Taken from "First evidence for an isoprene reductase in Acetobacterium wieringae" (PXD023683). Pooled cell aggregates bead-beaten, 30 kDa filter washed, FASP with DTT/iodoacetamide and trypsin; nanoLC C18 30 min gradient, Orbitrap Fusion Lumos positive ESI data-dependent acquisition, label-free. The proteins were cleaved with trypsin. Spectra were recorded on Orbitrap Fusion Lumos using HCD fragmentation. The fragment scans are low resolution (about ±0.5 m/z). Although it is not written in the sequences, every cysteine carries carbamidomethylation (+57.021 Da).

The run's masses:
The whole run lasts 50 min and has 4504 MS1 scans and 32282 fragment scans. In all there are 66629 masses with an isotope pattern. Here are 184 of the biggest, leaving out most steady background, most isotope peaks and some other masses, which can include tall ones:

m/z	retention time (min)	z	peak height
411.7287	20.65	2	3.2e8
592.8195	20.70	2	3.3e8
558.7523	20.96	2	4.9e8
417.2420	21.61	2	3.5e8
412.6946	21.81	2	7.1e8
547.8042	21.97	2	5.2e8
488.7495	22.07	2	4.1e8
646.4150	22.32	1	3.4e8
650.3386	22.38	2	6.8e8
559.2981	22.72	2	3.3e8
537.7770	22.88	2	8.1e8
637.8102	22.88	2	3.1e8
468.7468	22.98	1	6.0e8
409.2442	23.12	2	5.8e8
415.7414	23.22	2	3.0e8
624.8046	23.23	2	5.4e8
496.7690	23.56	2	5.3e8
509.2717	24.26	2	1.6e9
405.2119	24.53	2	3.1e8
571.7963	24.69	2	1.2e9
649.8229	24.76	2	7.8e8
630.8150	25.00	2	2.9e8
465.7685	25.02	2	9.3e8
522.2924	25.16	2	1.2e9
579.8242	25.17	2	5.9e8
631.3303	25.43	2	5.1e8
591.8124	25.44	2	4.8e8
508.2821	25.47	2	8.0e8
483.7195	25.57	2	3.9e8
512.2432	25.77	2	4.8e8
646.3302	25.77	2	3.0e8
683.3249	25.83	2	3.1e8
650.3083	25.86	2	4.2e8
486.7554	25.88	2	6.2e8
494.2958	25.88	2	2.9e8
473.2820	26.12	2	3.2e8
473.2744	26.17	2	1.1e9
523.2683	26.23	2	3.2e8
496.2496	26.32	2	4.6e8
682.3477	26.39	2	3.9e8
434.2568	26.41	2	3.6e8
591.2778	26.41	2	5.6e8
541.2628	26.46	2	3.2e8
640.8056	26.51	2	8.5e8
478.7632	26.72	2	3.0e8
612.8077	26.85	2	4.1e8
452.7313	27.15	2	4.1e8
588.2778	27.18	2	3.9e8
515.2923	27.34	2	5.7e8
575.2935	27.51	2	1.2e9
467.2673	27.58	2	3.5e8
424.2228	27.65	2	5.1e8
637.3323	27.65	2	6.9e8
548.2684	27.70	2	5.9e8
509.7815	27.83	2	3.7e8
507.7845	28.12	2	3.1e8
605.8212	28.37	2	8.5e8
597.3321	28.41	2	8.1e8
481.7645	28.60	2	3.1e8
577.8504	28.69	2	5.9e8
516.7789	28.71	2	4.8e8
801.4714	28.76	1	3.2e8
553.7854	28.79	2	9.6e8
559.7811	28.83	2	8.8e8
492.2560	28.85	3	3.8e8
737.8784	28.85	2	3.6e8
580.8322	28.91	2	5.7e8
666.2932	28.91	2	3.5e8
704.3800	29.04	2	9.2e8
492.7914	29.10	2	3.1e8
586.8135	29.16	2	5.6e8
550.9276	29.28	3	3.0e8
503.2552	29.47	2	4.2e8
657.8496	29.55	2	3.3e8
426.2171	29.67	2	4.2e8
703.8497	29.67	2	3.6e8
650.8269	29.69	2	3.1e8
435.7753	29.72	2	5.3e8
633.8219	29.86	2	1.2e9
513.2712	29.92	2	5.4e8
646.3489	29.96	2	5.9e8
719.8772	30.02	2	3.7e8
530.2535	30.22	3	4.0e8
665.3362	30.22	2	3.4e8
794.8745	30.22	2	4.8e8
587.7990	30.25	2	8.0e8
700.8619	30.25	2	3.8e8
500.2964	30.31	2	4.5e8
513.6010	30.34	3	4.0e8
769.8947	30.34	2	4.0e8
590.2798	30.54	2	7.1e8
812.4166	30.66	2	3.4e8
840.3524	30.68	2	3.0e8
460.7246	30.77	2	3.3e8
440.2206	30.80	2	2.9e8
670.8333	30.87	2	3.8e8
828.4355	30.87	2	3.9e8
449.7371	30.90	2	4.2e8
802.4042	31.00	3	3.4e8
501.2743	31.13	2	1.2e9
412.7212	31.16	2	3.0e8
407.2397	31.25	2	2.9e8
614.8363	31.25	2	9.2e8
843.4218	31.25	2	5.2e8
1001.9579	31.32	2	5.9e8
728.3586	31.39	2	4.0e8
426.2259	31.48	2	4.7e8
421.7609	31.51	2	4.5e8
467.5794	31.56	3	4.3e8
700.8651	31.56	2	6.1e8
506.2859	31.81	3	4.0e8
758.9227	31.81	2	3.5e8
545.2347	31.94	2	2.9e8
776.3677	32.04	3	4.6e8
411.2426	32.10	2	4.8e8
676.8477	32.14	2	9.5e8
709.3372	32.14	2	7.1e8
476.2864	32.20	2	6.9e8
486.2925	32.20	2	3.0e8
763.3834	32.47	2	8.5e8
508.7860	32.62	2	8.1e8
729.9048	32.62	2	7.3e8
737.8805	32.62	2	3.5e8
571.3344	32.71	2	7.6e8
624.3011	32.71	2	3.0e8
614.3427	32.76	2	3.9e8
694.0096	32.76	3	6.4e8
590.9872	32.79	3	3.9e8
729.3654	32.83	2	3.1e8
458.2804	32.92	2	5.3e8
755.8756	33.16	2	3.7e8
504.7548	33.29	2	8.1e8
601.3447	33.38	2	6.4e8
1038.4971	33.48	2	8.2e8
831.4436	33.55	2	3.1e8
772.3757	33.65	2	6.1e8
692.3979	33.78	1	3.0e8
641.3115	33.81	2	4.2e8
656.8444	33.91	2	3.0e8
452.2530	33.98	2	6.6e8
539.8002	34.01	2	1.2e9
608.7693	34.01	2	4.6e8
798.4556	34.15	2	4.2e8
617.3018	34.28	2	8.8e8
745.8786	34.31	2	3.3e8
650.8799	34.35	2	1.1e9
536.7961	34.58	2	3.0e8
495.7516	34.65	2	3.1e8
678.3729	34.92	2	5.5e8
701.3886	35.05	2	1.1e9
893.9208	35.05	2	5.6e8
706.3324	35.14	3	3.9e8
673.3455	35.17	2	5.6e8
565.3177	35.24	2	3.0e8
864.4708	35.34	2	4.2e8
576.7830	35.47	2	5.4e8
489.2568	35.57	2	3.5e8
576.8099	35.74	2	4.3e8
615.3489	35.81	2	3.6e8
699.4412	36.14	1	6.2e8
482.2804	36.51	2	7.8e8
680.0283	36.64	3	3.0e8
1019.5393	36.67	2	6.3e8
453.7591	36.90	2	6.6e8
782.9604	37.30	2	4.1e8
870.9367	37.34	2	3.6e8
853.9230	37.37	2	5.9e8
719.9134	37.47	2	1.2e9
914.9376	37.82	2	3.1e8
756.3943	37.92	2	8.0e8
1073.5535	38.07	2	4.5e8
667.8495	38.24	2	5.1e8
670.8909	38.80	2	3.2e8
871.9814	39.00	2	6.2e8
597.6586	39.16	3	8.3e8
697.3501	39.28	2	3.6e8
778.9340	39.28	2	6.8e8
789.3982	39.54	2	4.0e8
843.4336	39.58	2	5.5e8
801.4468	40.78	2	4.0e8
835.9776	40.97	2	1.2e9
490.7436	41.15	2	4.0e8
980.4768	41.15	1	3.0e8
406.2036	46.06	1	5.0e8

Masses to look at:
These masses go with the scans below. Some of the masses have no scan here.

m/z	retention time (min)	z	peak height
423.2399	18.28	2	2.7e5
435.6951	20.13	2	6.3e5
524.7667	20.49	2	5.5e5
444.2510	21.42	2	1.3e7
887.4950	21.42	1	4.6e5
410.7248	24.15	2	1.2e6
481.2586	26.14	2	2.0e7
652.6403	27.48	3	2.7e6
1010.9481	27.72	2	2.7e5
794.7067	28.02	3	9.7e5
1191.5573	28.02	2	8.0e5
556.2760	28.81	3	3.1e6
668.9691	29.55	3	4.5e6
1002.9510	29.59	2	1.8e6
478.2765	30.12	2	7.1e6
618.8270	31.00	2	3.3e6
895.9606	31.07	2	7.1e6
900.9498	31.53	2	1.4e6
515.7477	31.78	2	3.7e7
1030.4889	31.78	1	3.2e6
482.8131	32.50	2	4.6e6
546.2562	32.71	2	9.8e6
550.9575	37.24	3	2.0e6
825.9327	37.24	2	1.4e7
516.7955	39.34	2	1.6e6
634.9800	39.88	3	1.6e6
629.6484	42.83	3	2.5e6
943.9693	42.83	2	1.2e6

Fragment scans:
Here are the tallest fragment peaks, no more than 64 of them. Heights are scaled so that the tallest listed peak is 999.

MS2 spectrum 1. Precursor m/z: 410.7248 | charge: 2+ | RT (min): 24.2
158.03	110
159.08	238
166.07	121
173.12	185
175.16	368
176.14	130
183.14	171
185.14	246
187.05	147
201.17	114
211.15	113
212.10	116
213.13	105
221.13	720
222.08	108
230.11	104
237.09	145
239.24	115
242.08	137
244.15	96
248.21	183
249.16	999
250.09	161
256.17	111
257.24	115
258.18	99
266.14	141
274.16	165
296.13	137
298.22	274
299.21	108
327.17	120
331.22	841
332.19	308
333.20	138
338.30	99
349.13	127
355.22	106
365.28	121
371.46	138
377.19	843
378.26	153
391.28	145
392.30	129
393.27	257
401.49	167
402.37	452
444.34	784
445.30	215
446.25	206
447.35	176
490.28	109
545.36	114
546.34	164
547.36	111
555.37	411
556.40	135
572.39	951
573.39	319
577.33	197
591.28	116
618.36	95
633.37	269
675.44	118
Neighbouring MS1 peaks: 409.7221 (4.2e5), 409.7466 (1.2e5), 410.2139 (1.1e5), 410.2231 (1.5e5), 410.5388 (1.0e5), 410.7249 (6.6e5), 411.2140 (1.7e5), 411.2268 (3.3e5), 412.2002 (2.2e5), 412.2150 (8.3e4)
Peptide call: [Gln->pyro-Glu]-QHQIGVR
Confidence in the match: 0.99
Explained peaks:
  175.16 y1
  221.13 a2
  249.16 b2
  256.17 y2-H2O
  257.24 y2-NH3
  274.16 y2
  331.22 y3
  349.13 a3
  377.19 b3
  378.26 b3 isotope
  444.34 y4
  445.30 y4 isotope
  490.28 b4
  572.39 y5
  573.39 y5 isotope

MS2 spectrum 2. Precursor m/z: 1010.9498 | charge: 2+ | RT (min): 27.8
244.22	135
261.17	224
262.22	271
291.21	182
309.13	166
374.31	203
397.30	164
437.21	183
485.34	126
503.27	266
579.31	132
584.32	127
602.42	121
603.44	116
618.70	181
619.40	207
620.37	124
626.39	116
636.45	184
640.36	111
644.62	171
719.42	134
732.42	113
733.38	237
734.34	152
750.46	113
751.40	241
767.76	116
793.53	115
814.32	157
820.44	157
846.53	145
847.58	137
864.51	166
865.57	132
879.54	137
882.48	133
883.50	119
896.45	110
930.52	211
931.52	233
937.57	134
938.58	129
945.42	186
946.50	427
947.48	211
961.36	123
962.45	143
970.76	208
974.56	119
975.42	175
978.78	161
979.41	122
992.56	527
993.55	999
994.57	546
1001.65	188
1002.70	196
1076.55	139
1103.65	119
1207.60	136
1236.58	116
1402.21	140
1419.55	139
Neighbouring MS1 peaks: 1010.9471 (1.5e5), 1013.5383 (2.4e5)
Peptide call: GNHQM[Oxidation]TEMQQSMVEINK
Confidence in the match: 0.99
Explained peaks:
  261.17 y2
  291.21 b3-H2O
  309.13 b3
  374.31 y3
  437.21 b4
  503.27 y4
  584.32 b5 or y5-H2O
  602.42 y5
  719.42 y12++
  733.38 y6
  814.32 b7
  820.44 y7
  930.52 y8-H2O
  931.52 y8-NH3
  945.42 b8
  1076.55 y9
  1207.60 y10
  1419.55 b12

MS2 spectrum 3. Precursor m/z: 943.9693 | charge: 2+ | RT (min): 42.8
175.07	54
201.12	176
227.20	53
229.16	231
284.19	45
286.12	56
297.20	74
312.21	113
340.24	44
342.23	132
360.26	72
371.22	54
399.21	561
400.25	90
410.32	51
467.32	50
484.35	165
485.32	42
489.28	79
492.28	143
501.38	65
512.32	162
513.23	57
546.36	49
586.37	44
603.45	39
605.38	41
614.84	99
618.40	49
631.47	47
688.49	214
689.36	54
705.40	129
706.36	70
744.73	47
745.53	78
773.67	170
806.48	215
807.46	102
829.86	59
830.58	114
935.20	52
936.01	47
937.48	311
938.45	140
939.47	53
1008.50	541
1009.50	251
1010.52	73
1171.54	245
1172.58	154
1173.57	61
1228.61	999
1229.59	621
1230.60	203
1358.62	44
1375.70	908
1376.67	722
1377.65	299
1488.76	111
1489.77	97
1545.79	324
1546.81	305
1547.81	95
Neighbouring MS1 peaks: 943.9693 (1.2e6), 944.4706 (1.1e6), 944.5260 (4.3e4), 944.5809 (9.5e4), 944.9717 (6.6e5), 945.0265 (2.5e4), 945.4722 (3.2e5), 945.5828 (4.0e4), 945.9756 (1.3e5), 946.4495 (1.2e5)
Peptide call: DLLGLFGYAMTSEEGKR
Confidence in the match: 0.99
Explained peaks:
  175.07 y1
  201.12 a2
  229.16 b2
  342.23 b3
  360.26 y3
  371.22 a4
  399.21 b4
  400.25 b4 isotope
  484.35 a5
  489.28 y4
  512.32 b5
  513.23 b5 isotope
  586.37 y10++
  614.84 y11++
  618.40 y5
  631.47 a6
  688.49 y12++ or a7
  705.40 y6
  706.36 y6 isotope
  773.67 y14++
  806.48 y7
  807.46 y7 isotope
  829.86 y15++
  935.20 p-H2O++
  937.48 y8
  938.45 y8 isotope
  1008.50 y9
  1009.50 y9 isotope
  1171.54 y10
  1172.58 y10 isotope
  1228.61 y11
  1229.59 y11 isotope
  1358.62 y12-NH3
  1375.70 y12
  1376.67 y12 isotope
  1488.76 y13
  1489.77 y13 isotope
  1545.79 y14
  1546.81 y14 isotope

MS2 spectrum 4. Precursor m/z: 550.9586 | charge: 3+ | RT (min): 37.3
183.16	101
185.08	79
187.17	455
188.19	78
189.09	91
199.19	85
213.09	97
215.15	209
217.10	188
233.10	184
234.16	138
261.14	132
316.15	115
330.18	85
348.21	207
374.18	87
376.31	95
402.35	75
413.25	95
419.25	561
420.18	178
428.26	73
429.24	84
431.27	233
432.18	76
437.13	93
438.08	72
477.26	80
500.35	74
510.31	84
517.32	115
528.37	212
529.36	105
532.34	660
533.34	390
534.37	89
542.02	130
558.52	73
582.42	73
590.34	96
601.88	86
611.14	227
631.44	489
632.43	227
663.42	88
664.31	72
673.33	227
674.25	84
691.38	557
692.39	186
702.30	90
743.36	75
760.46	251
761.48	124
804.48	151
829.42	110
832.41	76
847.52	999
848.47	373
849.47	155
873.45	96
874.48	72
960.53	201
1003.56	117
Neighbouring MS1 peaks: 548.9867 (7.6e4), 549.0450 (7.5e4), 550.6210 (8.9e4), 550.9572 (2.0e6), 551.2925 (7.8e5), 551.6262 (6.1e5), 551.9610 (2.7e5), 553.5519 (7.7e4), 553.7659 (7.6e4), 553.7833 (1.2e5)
Peptide call: TLTDPYISEVLANSK
Confidence in the match: 0.99
Explained peaks:
  187.17 a2
  215.15 b2
  234.16 y2
  316.15 b3
  330.18 y3-H2O
  348.21 y3
  413.25 b4-H2O
  419.25 y4
  420.18 y4 isotope
  431.27 b4
  432.18 b4 isotope
  500.35 a5
  510.31 b5-H2O
  528.37 b5
  532.34 y5
  611.14 y11++
  631.44 y6
  632.43 y6 isotope
  663.42 a6
  673.33 b6-H2O
  674.25 b6-H2O isotope
  691.38 b6
  692.39 b6 isotope
  760.46 y7
  761.48 y7 isotope
  804.48 b7
  847.52 y8
  848.47 y8 isotope
  873.45 b8-H2O
  960.53 y9

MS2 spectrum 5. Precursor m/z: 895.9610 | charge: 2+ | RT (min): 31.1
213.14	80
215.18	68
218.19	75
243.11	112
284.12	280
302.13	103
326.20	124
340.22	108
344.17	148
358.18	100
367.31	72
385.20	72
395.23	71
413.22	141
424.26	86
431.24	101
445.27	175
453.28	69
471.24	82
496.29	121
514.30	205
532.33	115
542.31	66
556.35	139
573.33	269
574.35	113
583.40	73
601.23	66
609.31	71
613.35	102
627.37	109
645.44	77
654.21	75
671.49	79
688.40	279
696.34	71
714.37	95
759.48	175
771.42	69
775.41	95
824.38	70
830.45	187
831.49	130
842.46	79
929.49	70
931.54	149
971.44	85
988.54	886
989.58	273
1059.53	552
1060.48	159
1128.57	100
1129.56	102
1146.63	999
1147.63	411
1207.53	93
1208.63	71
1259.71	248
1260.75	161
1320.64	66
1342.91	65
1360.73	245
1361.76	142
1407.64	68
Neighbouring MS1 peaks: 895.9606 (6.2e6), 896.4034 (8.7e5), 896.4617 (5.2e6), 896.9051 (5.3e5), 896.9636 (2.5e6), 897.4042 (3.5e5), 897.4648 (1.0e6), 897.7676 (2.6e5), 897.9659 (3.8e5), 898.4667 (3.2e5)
Peptide call: TSLETLSAGTAADQNIAK
Confidence in the match: 0.99
Explained peaks:
  218.19 y2
  284.12 b3-H2O
  302.13 b3
  413.22 b4-H2O
  431.24 b4
  445.27 y4
  514.30 b5-H2O
  532.33 b5
  556.35 y5-NH3
  573.33 y5
  574.35 y5 isotope
  627.37 b6-H2O
  645.44 b6
  671.49 y6-NH3
  688.40 y6
  714.37 b7-H2O
  759.48 y7
  775.41 a8
  830.45 y8
  842.46 b9-H2O
  931.54 y9
  971.44 y10-NH3
  988.54 y10
  989.58 y10 isotope
  1059.53 y11
  1060.48 y11 isotope
  1128.57 y12-H2O
  1129.56 y12-NH3
  1146.63 y12
  1147.63 y12 isotope
  1259.71 y13
  1260.75 y13 isotope
  1360.73 y14
  1361.76 y14 isotope

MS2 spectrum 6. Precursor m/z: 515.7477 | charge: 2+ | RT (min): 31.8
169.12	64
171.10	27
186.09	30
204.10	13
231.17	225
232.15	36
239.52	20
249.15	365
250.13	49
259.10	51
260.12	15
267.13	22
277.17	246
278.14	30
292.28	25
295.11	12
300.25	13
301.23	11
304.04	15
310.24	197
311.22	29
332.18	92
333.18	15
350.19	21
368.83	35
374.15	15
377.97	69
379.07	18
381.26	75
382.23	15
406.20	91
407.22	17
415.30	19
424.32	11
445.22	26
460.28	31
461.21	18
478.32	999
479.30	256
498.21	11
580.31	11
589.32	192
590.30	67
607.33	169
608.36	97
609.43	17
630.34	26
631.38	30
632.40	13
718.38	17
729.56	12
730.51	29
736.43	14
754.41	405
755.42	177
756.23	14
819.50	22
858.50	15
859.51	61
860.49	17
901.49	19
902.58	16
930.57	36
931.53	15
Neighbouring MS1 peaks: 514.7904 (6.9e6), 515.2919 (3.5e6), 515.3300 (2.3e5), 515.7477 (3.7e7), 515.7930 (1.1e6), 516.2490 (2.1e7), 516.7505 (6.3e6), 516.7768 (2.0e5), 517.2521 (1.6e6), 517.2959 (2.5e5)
Peptide call: EFFEPAYK
Confidence in the match: 0.95
Explained peaks:
  249.15 a2
  259.10 b2-H2O
  277.17 b2
  292.28 y2-H2O
  310.24 y2
  377.97 y6++
  381.26 y3
  382.23 y3 isotope
  406.20 b3-H2O
  407.22 b3-H2O isotope
  460.28 y4-H2O
  478.32 y4
  479.30 y4 isotope
  589.32 y5-H2O
  607.33 y5
  754.41 y6
  755.42 y6 isotope

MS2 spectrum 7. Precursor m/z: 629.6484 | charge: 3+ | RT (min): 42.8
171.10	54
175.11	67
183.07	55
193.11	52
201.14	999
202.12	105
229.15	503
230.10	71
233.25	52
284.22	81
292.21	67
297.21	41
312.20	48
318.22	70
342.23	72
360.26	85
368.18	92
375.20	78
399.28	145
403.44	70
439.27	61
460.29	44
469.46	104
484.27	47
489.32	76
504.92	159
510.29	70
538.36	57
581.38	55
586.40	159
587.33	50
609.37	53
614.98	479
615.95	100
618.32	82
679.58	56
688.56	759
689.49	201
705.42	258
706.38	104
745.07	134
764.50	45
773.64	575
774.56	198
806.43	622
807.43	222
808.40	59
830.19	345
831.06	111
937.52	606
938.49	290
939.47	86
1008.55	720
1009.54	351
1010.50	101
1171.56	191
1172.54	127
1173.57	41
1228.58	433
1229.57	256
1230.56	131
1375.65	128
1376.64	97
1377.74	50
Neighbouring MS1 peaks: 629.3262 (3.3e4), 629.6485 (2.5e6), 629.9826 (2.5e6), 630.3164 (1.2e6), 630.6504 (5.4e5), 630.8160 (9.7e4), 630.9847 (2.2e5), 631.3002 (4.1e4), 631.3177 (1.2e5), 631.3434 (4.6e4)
The same neutral mass as scan 3, at another charge and at about the same time. Recurring here: scan 3's y9, y10, y10++, y11, y11++, y12, y14++ and y15++.
Peptide call: DLLGLFGYAMTSEEGKR
Confidence in the match: 0.99
Explained peaks:
  175.11 y1
  201.14 a2
  229.15 b2
  360.26 y3
  399.28 b4
  460.29 y8-H2O++
  469.46 y8++
  489.32 y4
  504.92 y9++
  586.40 y10++
  614.98 y11++
  618.32 y5
  688.56 y12++
  705.42 y6
  706.38 y6 isotope
  745.07 y13++
  773.64 y14++
  806.43 y7
  807.43 y7 isotope
  830.19 y15++
  937.52 y8
  938.49 y8 isotope
  1008.55 y9
  1009.54 y9 isotope
  1171.56 y10
  1172.54 y10 isotope
  1228.58 y11
  1229.57 y11 isotope
  1375.65 y12
  1376.64 y12 isotope

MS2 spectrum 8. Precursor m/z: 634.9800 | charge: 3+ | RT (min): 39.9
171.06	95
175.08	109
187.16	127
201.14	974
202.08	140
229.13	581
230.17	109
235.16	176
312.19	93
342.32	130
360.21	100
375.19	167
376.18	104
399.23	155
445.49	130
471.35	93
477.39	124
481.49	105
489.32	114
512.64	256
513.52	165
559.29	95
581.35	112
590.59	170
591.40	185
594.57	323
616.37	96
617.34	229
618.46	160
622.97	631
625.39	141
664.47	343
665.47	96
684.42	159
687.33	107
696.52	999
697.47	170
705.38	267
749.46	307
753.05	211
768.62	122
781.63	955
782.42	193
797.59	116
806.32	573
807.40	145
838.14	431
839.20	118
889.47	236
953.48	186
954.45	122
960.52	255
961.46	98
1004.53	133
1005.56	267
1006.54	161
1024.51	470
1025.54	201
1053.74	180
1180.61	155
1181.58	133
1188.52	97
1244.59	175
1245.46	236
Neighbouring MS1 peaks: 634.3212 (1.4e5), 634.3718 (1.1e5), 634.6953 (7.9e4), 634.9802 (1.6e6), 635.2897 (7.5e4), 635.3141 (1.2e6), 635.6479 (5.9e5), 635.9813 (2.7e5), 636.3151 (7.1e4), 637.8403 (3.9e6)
Compared with scan 3, the neutral mass is about 15.99 Da heavier. Shared peaks include that scan's b2, b4, y1, y3, y4, y6 and y7. Moved by the same mass, divided by the ion's charge: that scan's y8 to 953.48, y9 to 1024.51, y10++ to 594.57, y11 to 1244.59, y11++ to 622.97.
Peptide call: DLLGLFGYAM[Oxidation]TSEEGKR
Confidence in the match: 0.99
Explained peaks:
  175.08 y1
  201.14 a2
  229.13 b2
  360.21 y3
  399.23 b4
  477.39 y8++
  489.32 y4
  512.64 y9++
  559.29 y15+++
  594.57 y10++
  622.97 y11++
  687.33 y6-H2O or y12-H2O++
  696.52 y12++
  705.38 y6
  753.05 y13++
  781.63 y14++
  806.32 y7
  807.40 y7 isotope
  838.14 y15++
  953.48 y8
  954.45 y8 isotope
  1024.51 y9
  1025.54 y9 isotope
  1180.61 b11-H2O
  1181.58 b11-H2O isotope
  1244.59 y11

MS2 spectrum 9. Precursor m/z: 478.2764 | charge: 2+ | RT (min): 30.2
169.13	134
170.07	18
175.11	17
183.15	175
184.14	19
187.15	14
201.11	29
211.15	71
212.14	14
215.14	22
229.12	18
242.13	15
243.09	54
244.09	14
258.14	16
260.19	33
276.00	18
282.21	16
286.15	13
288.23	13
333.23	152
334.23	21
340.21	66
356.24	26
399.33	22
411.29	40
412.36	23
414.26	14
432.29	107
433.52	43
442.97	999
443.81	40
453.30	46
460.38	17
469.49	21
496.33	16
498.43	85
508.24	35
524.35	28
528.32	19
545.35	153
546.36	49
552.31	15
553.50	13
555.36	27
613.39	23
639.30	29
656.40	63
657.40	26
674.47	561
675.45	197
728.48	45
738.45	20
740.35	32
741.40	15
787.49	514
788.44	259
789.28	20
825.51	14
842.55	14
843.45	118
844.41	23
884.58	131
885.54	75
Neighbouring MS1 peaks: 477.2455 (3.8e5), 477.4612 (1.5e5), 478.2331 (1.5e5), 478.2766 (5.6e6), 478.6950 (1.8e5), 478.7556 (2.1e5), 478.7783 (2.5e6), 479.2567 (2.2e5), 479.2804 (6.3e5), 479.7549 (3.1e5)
Peptide call: APIELVGEK
Confidence in the match: 0.99
Explained peaks:
  169.13 b2
  333.23 y3
  411.29 b4
  432.29 y4
  442.97 y8++
  469.49 p-H2O++
  524.35 b5
  545.35 y5
  546.36 y5 isotope
  656.40 y6-H2O
  674.47 y6
  675.45 y6 isotope
  787.49 y7
  788.44 y7 isotope
  884.58 y8
  885.54 y8 isotope

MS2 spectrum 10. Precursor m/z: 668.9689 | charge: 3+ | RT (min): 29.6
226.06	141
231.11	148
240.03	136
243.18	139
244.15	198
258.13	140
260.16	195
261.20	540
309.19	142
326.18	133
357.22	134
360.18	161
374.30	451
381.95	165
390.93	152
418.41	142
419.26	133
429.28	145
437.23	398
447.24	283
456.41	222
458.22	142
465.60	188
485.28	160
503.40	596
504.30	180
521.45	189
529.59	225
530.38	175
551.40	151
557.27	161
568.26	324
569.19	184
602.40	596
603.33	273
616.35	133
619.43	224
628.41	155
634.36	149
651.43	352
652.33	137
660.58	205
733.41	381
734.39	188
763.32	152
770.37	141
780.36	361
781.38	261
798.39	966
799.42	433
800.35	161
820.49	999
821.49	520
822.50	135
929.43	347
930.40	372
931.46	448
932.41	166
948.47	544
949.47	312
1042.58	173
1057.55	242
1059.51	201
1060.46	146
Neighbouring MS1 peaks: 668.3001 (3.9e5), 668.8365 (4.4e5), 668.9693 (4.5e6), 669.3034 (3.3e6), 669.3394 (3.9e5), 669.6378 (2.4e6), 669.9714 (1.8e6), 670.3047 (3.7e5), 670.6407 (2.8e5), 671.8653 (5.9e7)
Compared with scan 2, the neutral mass is about 16.00 Da lighter. Shared peaks include scan 2's b3, b4, y2, y3, y4, y5, y6 and y7. Moved by the same mass: that scan's b7 to 798.39, b8 to 929.43.
Peptide call: GNHQMTEMQQSMVEINK
Confidence in the match: 0.99
Explained peaks:
  243.18 y2-H2O
  244.15 y2-NH3
  261.20 y2
  309.19 b3
  357.22 y3-NH3
  374.30 y3
  437.23 b4
  456.41 b8-H2O++
  485.28 y4-H2O
  503.40 y4
  504.30 y4 isotope
  568.26 b5
  602.40 y5
  603.33 y5 isotope
  733.41 y6
  734.39 y6 isotope
  770.37 a7
  780.36 b7-H2O
  798.39 b7
  799.42 b7 isotope
  820.49 y7
  821.49 y7 isotope
  929.43 b8
  948.47 y8
  949.47 y8 isotope
  1057.55 b9

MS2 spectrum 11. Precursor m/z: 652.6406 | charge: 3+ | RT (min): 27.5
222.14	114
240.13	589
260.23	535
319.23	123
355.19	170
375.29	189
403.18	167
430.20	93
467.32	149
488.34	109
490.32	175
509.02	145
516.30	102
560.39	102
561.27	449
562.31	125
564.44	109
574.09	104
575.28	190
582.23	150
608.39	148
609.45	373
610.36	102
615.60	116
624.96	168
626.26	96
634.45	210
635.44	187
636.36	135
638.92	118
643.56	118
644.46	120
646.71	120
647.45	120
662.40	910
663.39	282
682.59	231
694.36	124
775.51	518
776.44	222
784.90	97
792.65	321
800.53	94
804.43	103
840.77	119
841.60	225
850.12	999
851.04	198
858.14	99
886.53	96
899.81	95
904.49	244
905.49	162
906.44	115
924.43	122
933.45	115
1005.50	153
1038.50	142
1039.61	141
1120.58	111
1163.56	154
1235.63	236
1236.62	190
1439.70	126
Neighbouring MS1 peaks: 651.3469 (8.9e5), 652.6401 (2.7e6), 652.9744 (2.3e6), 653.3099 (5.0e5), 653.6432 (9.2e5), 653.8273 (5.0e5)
Peptide call: EKN[Deamidated]GYKDDTELTADDLK
Confidence in the match: 0.95
Explained peaks:
  240.13 b2-H2O
  260.23 y2
  355.19 b3-H2O
  375.29 y3
  430.20 b4
  467.32 b8-H2O++
  490.32 y4
  561.27 y5
  562.31 y5 isotope
  575.28 b5-H2O
  638.92 b11-H2O++
  646.71 p-H2O+++
  662.40 y6
  663.39 y6 isotope
  682.59 y12++
  775.51 y7
  776.44 y7 isotope
  792.65 y14++
  850.12 y15++
  886.53 y8-H2O
  904.49 y8
  933.45 b8-H2O
  1005.50 y9
  1120.58 y10
  1163.56 b10-H2O
  1235.63 y11
  1236.62 y11 isotope

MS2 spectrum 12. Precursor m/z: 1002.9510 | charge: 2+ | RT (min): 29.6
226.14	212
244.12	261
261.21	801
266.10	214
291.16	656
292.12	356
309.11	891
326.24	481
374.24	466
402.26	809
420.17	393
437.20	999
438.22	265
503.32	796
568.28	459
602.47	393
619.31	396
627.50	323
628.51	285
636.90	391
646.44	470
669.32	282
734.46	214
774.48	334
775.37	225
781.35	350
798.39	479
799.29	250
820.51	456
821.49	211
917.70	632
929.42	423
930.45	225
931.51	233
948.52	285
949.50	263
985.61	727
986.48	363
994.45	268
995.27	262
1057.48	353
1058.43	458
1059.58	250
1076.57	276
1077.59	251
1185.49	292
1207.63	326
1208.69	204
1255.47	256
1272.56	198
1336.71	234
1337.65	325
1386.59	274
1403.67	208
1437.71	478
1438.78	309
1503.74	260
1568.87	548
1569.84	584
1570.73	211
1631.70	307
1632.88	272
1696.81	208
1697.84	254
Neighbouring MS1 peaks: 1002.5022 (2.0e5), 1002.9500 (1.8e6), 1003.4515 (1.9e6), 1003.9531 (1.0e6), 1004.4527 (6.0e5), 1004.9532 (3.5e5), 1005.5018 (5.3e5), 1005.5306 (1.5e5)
Same neutral mass as scan 10, in a different charge state and at about the same time. Recurring here: that scan's b8, b9, y2, y3, y4, y5, y7 and y8.
Peptide call: GNHQMTEMQQSMVEINK
Confidence in the match: 0.99
Explained peaks:
  244.12 y2-NH3
  261.21 y2
  291.16 b3-H2O
  309.11 b3
  374.24 y3
  420.17 b4-NH3
  437.20 b4
  438.22 b4 isotope
  503.32 y4
  568.28 b5
  602.47 y5
  636.90 b11++
  669.32 b6
  781.35 b7-NH3
  798.39 b7
  799.29 b7 isotope
  820.51 y7
  821.49 y7 isotope
  917.70 y15++
  929.42 b8
  930.45 b8 isotope
  931.51 y8-NH3
  948.52 y8
  1057.48 b9
  1076.57 y9
  1185.49 b10
  1207.63 y10
  1208.69 y10 isotope
  1255.47 b11-NH3
  1272.56 b11
  1336.71 y11
  1386.59 b12-NH3
  1403.67 b12
  1437.71 y12
  1438.78 y12 isotope
  1568.87 y13
  1569.84 y13 isotope
  1631.70 b14
  1632.88 b14 isotope
  1696.81 y14
  1697.84 y14 isotope

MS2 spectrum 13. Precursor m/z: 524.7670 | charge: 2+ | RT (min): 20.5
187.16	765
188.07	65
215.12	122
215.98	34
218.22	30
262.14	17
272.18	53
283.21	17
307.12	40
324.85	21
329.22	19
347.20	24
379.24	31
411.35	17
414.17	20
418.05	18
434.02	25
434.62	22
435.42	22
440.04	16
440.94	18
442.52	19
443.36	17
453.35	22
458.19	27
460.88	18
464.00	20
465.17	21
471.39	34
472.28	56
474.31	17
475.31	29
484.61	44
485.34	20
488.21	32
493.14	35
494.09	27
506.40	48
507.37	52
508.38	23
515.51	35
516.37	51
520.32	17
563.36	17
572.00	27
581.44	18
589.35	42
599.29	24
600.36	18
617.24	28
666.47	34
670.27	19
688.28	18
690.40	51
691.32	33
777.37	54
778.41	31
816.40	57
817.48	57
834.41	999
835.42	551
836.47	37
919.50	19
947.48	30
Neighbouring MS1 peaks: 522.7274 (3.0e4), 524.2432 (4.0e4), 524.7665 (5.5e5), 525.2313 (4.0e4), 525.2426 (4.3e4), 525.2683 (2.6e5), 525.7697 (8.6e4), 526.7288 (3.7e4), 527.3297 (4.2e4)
Peptide call: TIGSTNQEAK
Confidence in the match: 0.99
Explained peaks:
  187.16 a2
  215.12 b2
  218.22 y2
  272.18 b3
  347.20 y3
  458.19 y4-NH3
  475.31 y4
  589.35 y5
  690.40 y6
  777.37 y7
  778.41 y7 isotope
  816.40 y8-H2O
  817.48 y8-NH3
  834.41 y8
  835.42 y8 isotope
  947.48 y9

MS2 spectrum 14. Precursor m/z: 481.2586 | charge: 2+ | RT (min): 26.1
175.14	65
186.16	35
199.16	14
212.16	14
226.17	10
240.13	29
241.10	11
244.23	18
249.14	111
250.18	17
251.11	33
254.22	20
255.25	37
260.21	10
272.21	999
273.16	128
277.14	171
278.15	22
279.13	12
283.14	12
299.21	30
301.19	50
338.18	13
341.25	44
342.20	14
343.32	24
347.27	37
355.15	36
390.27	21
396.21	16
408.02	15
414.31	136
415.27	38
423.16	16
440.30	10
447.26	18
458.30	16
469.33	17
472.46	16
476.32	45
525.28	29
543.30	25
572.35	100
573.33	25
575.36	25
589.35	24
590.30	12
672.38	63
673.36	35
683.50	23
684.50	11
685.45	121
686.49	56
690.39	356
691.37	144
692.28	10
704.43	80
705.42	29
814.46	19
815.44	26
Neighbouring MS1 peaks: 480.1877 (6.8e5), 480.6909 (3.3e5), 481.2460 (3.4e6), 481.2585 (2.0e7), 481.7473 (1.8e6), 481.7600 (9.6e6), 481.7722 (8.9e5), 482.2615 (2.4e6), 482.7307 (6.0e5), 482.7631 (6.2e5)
Peptide call: FEIGKDPR
Confidence in the match: 0.99
Explained peaks:
  175.14 y1
  249.14 a2
  255.25 y2-NH3
  272.21 y2
  277.14 b2
  343.32 y6++
  390.27 b3
  572.35 y5
  573.33 y5 isotope
  575.36 b5
  672.38 b6-H2O
  685.45 y6
  686.49 y6 isotope
  690.39 b6
  691.37 b6 isotope

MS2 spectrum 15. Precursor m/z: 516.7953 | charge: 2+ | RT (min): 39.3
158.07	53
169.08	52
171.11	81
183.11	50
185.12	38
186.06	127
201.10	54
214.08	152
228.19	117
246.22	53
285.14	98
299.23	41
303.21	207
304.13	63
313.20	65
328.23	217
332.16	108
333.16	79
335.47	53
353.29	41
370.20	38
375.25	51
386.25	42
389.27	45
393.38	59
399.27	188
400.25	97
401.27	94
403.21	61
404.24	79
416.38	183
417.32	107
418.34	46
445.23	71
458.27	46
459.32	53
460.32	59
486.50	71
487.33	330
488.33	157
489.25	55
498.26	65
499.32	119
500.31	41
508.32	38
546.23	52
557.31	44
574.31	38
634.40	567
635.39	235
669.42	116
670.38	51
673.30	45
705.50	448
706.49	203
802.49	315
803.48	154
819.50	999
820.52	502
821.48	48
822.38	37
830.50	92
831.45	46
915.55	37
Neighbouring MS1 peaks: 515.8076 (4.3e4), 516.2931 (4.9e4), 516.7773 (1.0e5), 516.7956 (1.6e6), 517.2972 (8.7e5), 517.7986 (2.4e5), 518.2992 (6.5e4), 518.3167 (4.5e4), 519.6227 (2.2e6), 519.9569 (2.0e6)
Peptide call: [Carbamyl]-GINAFALGVK
Confidence in the match: 0.75
Explained peaks:
  186.06 a2
  214.08 b2
  228.19 y2-H2O
  246.22 y2
  285.14 y3-H2O
  303.21 y3
  328.23 b3
  353.29 y7++
  399.27 b4
  416.38 y4
  487.33 y5
  546.23 b5
  634.40 y6
  635.39 y6 isotope
  705.50 y7
  706.49 y7 isotope
  802.49 y8-NH3
  803.48 y8-NH3 isotope
  819.50 y8
  820.52 y8 isotope
  915.55 y9-NH3

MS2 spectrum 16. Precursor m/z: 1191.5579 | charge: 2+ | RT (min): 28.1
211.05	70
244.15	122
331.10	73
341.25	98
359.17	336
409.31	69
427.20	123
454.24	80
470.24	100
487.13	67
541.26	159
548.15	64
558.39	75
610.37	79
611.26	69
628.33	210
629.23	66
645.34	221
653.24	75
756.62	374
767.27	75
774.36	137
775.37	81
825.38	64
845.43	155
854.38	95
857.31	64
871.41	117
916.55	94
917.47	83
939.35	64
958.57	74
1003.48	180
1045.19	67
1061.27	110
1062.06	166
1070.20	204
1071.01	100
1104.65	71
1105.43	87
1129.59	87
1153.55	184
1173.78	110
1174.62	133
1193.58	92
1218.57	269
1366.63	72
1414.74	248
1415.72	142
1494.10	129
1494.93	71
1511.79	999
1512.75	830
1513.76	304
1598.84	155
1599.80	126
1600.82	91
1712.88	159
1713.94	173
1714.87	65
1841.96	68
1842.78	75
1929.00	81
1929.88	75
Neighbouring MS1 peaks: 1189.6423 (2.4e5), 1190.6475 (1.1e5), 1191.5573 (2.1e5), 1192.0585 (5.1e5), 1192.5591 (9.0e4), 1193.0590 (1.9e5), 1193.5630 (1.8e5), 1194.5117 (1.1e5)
Peptide call: NEPLSENSPPVNTSAAESAQPDK
Confidence in the match: 0.99
Explained peaks:
  244.15 b2
  341.25 b3 or y3-H2O
  359.17 y3
  454.24 b4
  470.24 y4-NH3
  487.13 y4
  541.26 b5
  558.39 y5
  628.33 y6-NH3
  629.23 y6-NH3 isotope
  645.34 y6
  653.24 b6-NH3
  756.62 y15++
  767.27 b7-NH3
  774.36 y7
  775.37 y7 isotope
  845.43 y8
  854.38 b8-NH3
  871.41 b8
  916.55 y9
  1003.48 y10
  1061.27 y21-H2O++
  1070.20 y21++
  1104.65 y11
  1218.57 y12
  1414.74 y14
  1415.72 y14 isotope
  1511.79 y15
  1512.75 y15 isotope
  1598.84 y16
  1599.80 y16 isotope
  1712.88 y17
  1713.94 y17 isotope
  1841.96 y18
  1842.78 y18 isotope
  1929.00 y19
  1929.88 y19 isotope

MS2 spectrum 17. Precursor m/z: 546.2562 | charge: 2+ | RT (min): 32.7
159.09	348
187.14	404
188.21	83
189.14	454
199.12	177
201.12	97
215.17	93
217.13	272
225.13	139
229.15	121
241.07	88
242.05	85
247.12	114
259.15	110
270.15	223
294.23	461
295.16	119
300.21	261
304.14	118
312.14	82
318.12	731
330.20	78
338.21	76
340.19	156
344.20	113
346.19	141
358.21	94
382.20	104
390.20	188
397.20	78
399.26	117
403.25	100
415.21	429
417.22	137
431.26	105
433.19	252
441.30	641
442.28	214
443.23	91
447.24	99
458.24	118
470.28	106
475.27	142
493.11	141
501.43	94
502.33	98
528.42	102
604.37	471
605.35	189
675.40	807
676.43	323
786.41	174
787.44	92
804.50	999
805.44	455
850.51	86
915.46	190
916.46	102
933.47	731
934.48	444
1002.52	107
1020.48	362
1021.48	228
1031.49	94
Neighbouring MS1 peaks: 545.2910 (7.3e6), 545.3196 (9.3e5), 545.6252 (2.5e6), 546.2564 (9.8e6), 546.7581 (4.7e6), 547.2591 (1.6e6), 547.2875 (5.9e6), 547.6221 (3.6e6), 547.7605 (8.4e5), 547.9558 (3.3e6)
Peptide call: ASEEAYFFK
Confidence in the match: 0.99
Explained peaks:
  159.09 b2
  270.15 b3-H2O
  294.23 y2
  338.21 y5++
  399.26 b4-H2O
  417.22 b4
  441.30 y3
  442.28 y3 isotope
  470.28 b5-H2O
  604.37 y4
  605.35 y4 isotope
  675.40 y5
  676.43 y5 isotope
  786.41 y6-H2O
  804.50 y6
  805.44 y6 isotope
  915.46 y7-H2O
  933.47 y7
  934.48 y7 isotope
  1002.52 y8-H2O
  1020.48 y8
  1021.48 y8 isotope

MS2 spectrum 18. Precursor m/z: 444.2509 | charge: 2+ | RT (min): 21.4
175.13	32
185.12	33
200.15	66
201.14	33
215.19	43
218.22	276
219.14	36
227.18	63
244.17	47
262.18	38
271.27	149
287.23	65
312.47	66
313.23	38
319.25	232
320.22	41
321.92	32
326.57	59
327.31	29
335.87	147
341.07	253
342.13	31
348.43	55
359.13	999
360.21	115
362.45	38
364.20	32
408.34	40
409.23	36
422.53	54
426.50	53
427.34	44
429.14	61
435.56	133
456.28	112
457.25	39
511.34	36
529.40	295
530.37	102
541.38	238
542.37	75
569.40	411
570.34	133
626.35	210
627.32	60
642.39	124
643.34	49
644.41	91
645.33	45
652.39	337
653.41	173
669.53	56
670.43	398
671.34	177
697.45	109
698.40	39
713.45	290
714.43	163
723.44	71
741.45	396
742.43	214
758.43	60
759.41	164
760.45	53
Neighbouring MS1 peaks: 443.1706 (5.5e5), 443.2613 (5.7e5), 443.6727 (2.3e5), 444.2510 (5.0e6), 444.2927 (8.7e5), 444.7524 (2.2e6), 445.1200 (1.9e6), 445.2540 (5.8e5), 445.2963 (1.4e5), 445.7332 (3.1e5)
Peptide call: SRDPITAK
Confidence in the match: 0.98
Explained peaks:
  200.15 y2-H2O
  218.22 y2
  227.18 b2-NH3
  244.17 b2
  319.25 y3
  335.87 b6++
  359.13 b3
  360.21 b3 isotope
  435.56 p-H2O++
  456.28 b4
  457.25 b4 isotope
  511.34 y5-H2O
  529.40 y5
  530.37 y5 isotope
  541.38 a5
  569.40 b5
  570.34 b5 isotope
  642.39 a6
  644.41 y6
  645.33 y6 isotope
  652.39 b6-H2O
  670.43 b6
  671.34 b6 isotope
  713.45 a7
  723.44 b7-H2O
  741.45 b7
  742.43 b7 isotope

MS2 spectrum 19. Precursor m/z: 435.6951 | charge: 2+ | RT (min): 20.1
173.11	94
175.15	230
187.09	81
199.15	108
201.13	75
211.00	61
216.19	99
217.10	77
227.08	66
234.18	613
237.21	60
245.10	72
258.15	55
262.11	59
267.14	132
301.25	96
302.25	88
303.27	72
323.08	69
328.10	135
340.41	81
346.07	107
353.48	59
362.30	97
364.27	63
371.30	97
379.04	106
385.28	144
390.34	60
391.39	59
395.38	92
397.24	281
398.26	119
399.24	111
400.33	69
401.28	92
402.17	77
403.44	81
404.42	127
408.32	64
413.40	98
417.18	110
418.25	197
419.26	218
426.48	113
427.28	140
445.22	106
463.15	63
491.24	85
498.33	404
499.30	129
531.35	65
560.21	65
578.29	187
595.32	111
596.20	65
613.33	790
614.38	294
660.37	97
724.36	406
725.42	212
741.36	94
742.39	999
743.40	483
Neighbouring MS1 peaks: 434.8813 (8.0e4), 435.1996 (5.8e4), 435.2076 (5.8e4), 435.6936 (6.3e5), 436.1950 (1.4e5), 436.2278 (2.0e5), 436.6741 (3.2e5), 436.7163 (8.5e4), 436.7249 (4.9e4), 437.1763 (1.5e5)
Peptide call: GAEDTYSK
Confidence in the match: 0.99
Explained peaks:
  216.19 y2-H2O
  234.18 y2
  258.15 b3
  397.24 y3
  498.33 y4
  499.30 y4 isotope
  595.32 y5-H2O
  613.33 y5
  614.38 y5 isotope
  724.36 b7
  725.42 b7 isotope
  742.39 y6
  743.40 y6 isotope

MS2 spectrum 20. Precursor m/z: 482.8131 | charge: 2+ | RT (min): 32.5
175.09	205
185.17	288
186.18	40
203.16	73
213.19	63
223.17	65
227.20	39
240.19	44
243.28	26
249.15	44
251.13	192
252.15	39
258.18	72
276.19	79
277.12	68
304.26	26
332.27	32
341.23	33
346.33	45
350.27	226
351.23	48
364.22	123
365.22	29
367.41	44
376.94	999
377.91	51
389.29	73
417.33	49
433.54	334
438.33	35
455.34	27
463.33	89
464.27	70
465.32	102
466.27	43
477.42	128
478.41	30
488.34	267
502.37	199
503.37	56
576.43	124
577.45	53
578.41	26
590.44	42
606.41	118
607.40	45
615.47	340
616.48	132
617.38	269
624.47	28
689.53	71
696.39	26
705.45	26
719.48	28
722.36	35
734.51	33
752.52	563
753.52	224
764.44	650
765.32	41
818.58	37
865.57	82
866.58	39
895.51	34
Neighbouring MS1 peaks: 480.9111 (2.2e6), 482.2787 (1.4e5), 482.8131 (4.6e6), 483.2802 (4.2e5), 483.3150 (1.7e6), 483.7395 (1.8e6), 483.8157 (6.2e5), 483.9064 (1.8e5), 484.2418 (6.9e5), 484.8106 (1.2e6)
Peptide call: VLHLLLEK
Confidence in the match: 0.99
Explained peaks:
  185.17 a2
  213.19 b2
  258.18 y2-H2O
  276.19 y2
  332.27 b3-H2O
  350.27 b3
  351.23 b3 isotope
  376.94 y6++
  389.29 y3
  433.54 y7++
  463.33 b4
  502.37 y4
  503.37 y4 isotope
  576.43 b5
  577.45 b5 isotope
  615.47 y5
  616.48 y5 isotope
  689.53 b6
  734.51 y6-H2O
  752.52 y6
  753.52 y6 isotope
  818.58 b7
  865.57 y7
  866.58 y7 isotope

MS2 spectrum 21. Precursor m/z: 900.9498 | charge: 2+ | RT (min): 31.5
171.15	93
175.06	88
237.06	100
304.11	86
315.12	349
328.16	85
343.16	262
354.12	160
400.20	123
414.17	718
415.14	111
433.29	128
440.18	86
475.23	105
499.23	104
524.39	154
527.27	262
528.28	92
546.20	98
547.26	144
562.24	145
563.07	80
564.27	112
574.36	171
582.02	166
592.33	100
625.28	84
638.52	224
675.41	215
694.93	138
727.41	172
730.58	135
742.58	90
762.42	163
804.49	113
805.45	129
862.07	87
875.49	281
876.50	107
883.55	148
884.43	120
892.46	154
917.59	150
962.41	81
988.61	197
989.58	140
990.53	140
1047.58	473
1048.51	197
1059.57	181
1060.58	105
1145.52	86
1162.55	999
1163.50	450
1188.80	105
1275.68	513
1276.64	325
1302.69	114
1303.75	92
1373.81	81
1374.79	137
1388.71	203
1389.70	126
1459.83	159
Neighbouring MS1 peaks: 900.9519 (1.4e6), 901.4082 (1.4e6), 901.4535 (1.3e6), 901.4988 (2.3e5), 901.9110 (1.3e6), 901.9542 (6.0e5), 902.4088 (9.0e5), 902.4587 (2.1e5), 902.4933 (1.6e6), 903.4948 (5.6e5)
Peptide call: VAEQANEAALEIEANTK
Confidence in the match: 0.90
Explained peaks:
  171.15 b2
  400.20 a4
  433.29 y4
  499.23 b5
  562.24 y5
  675.41 y6
  742.58 b7 or y14-H2O++
  804.49 y7
  917.59 y8
  988.61 y9
  989.58 y9 isotope
  1059.57 y10
  1060.58 y10 isotope
  1188.80 y11
  1302.69 y12
  1303.75 y12 isotope
  1373.81 y13

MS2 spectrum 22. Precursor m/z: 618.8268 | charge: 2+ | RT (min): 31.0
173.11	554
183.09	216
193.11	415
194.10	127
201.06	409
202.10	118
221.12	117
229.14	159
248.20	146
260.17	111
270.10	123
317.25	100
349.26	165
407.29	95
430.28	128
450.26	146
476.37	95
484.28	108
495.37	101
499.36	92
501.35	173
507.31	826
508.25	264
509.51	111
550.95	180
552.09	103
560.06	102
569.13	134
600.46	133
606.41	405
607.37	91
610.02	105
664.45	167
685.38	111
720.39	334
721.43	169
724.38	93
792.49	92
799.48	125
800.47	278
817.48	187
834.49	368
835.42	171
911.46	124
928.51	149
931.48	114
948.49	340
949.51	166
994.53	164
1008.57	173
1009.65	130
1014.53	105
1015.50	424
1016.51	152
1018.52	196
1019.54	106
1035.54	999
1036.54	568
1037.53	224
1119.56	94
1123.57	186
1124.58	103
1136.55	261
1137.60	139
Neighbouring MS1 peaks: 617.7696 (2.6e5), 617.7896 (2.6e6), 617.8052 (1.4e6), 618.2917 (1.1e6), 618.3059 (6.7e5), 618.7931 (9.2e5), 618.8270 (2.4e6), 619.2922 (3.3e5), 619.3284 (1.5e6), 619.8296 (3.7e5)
Peptide call: LDDTQYALAVK
Confidence in the match: 0.90
Explained peaks:
  201.06 a2
  229.14 b2
  317.25 y3
  430.28 y4
  501.35 y5
  610.02 p-H2O++
  664.45 y6
  792.49 y7
  1008.57 y9
  1009.65 y9 isotope
  1123.57 y10
  1124.58 y10 isotope

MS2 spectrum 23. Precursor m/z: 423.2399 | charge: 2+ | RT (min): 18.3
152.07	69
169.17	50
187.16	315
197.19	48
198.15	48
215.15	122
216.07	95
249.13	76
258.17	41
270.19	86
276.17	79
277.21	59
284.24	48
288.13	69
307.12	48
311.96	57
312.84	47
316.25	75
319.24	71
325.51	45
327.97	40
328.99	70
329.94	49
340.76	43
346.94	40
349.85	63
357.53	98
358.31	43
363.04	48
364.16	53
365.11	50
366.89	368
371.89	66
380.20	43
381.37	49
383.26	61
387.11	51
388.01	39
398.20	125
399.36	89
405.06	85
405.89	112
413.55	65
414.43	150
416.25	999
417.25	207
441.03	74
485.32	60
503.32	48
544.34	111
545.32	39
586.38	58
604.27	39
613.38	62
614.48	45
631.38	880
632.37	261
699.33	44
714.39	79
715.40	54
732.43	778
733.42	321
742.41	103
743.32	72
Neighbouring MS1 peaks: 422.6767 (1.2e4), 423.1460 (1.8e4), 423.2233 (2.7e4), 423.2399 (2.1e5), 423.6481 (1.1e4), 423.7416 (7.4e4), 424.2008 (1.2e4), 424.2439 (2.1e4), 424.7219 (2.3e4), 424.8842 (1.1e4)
Peptide call: LTSKPGDK
Confidence in the match: 0.99
Explained peaks:
  187.16 a2
  197.19 b2-H2O
  215.15 b2
  284.24 b3-H2O
  319.24 y3
  366.89 y7++
  398.20 y4-H2O
  414.43 p-H2O++
  416.25 y4
  417.25 y4 isotope
  544.34 y5
  545.32 y5 isotope
  613.38 y6-H2O
  631.38 y6
  632.37 y6 isotope
  699.33 b7
  714.39 y7-H2O
  732.43 y7
  733.42 y7 isotope

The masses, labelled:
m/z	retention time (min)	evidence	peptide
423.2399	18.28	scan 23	LTSKPGDK
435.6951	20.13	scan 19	GAEDTYSK
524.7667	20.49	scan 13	TIGSTNQEAK
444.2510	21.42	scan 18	SRDPITAK
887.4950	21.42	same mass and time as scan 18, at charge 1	SRDPITAK
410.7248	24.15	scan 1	[Gln->pyro-Glu]-QHQIGVR
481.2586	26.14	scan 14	FEIGKDPR
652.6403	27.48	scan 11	EKN[Deamidated]GYKDDTELTADDLK
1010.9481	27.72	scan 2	GNHQM[Oxidation]TEMQQSMVEINK
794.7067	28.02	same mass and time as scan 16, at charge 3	NEPLSENSPPVNTSAAESAQPDK
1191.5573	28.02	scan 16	NEPLSENSPPVNTSAAESAQPDK
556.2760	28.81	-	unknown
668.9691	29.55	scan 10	GNHQMTEMQQSMVEINK
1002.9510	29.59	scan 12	GNHQMTEMQQSMVEINK
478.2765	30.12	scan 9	APIELVGEK
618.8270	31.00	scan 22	LDDTQYALAVK
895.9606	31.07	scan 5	TSLETLSAGTAADQNIAK
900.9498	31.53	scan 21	VAEQANEAALEIEANTK
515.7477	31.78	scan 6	EFFEPAYK
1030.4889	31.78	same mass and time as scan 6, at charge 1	EFFEPAYK
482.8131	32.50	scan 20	VLHLLLEK
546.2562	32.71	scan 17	ASEEAYFFK
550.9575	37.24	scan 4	TLTDPYISEVLANSK
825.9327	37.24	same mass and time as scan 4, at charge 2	TLTDPYISEVLANSK
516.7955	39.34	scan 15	[Carbamyl]-GINAFALGVK (uncertain)
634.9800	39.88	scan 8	DLLGLFGYAM[Oxidation]TSEEGKR
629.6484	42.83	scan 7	DLLGLFGYAMTSEEGKR
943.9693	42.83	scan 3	DLLGLFGYAMTSEEGKR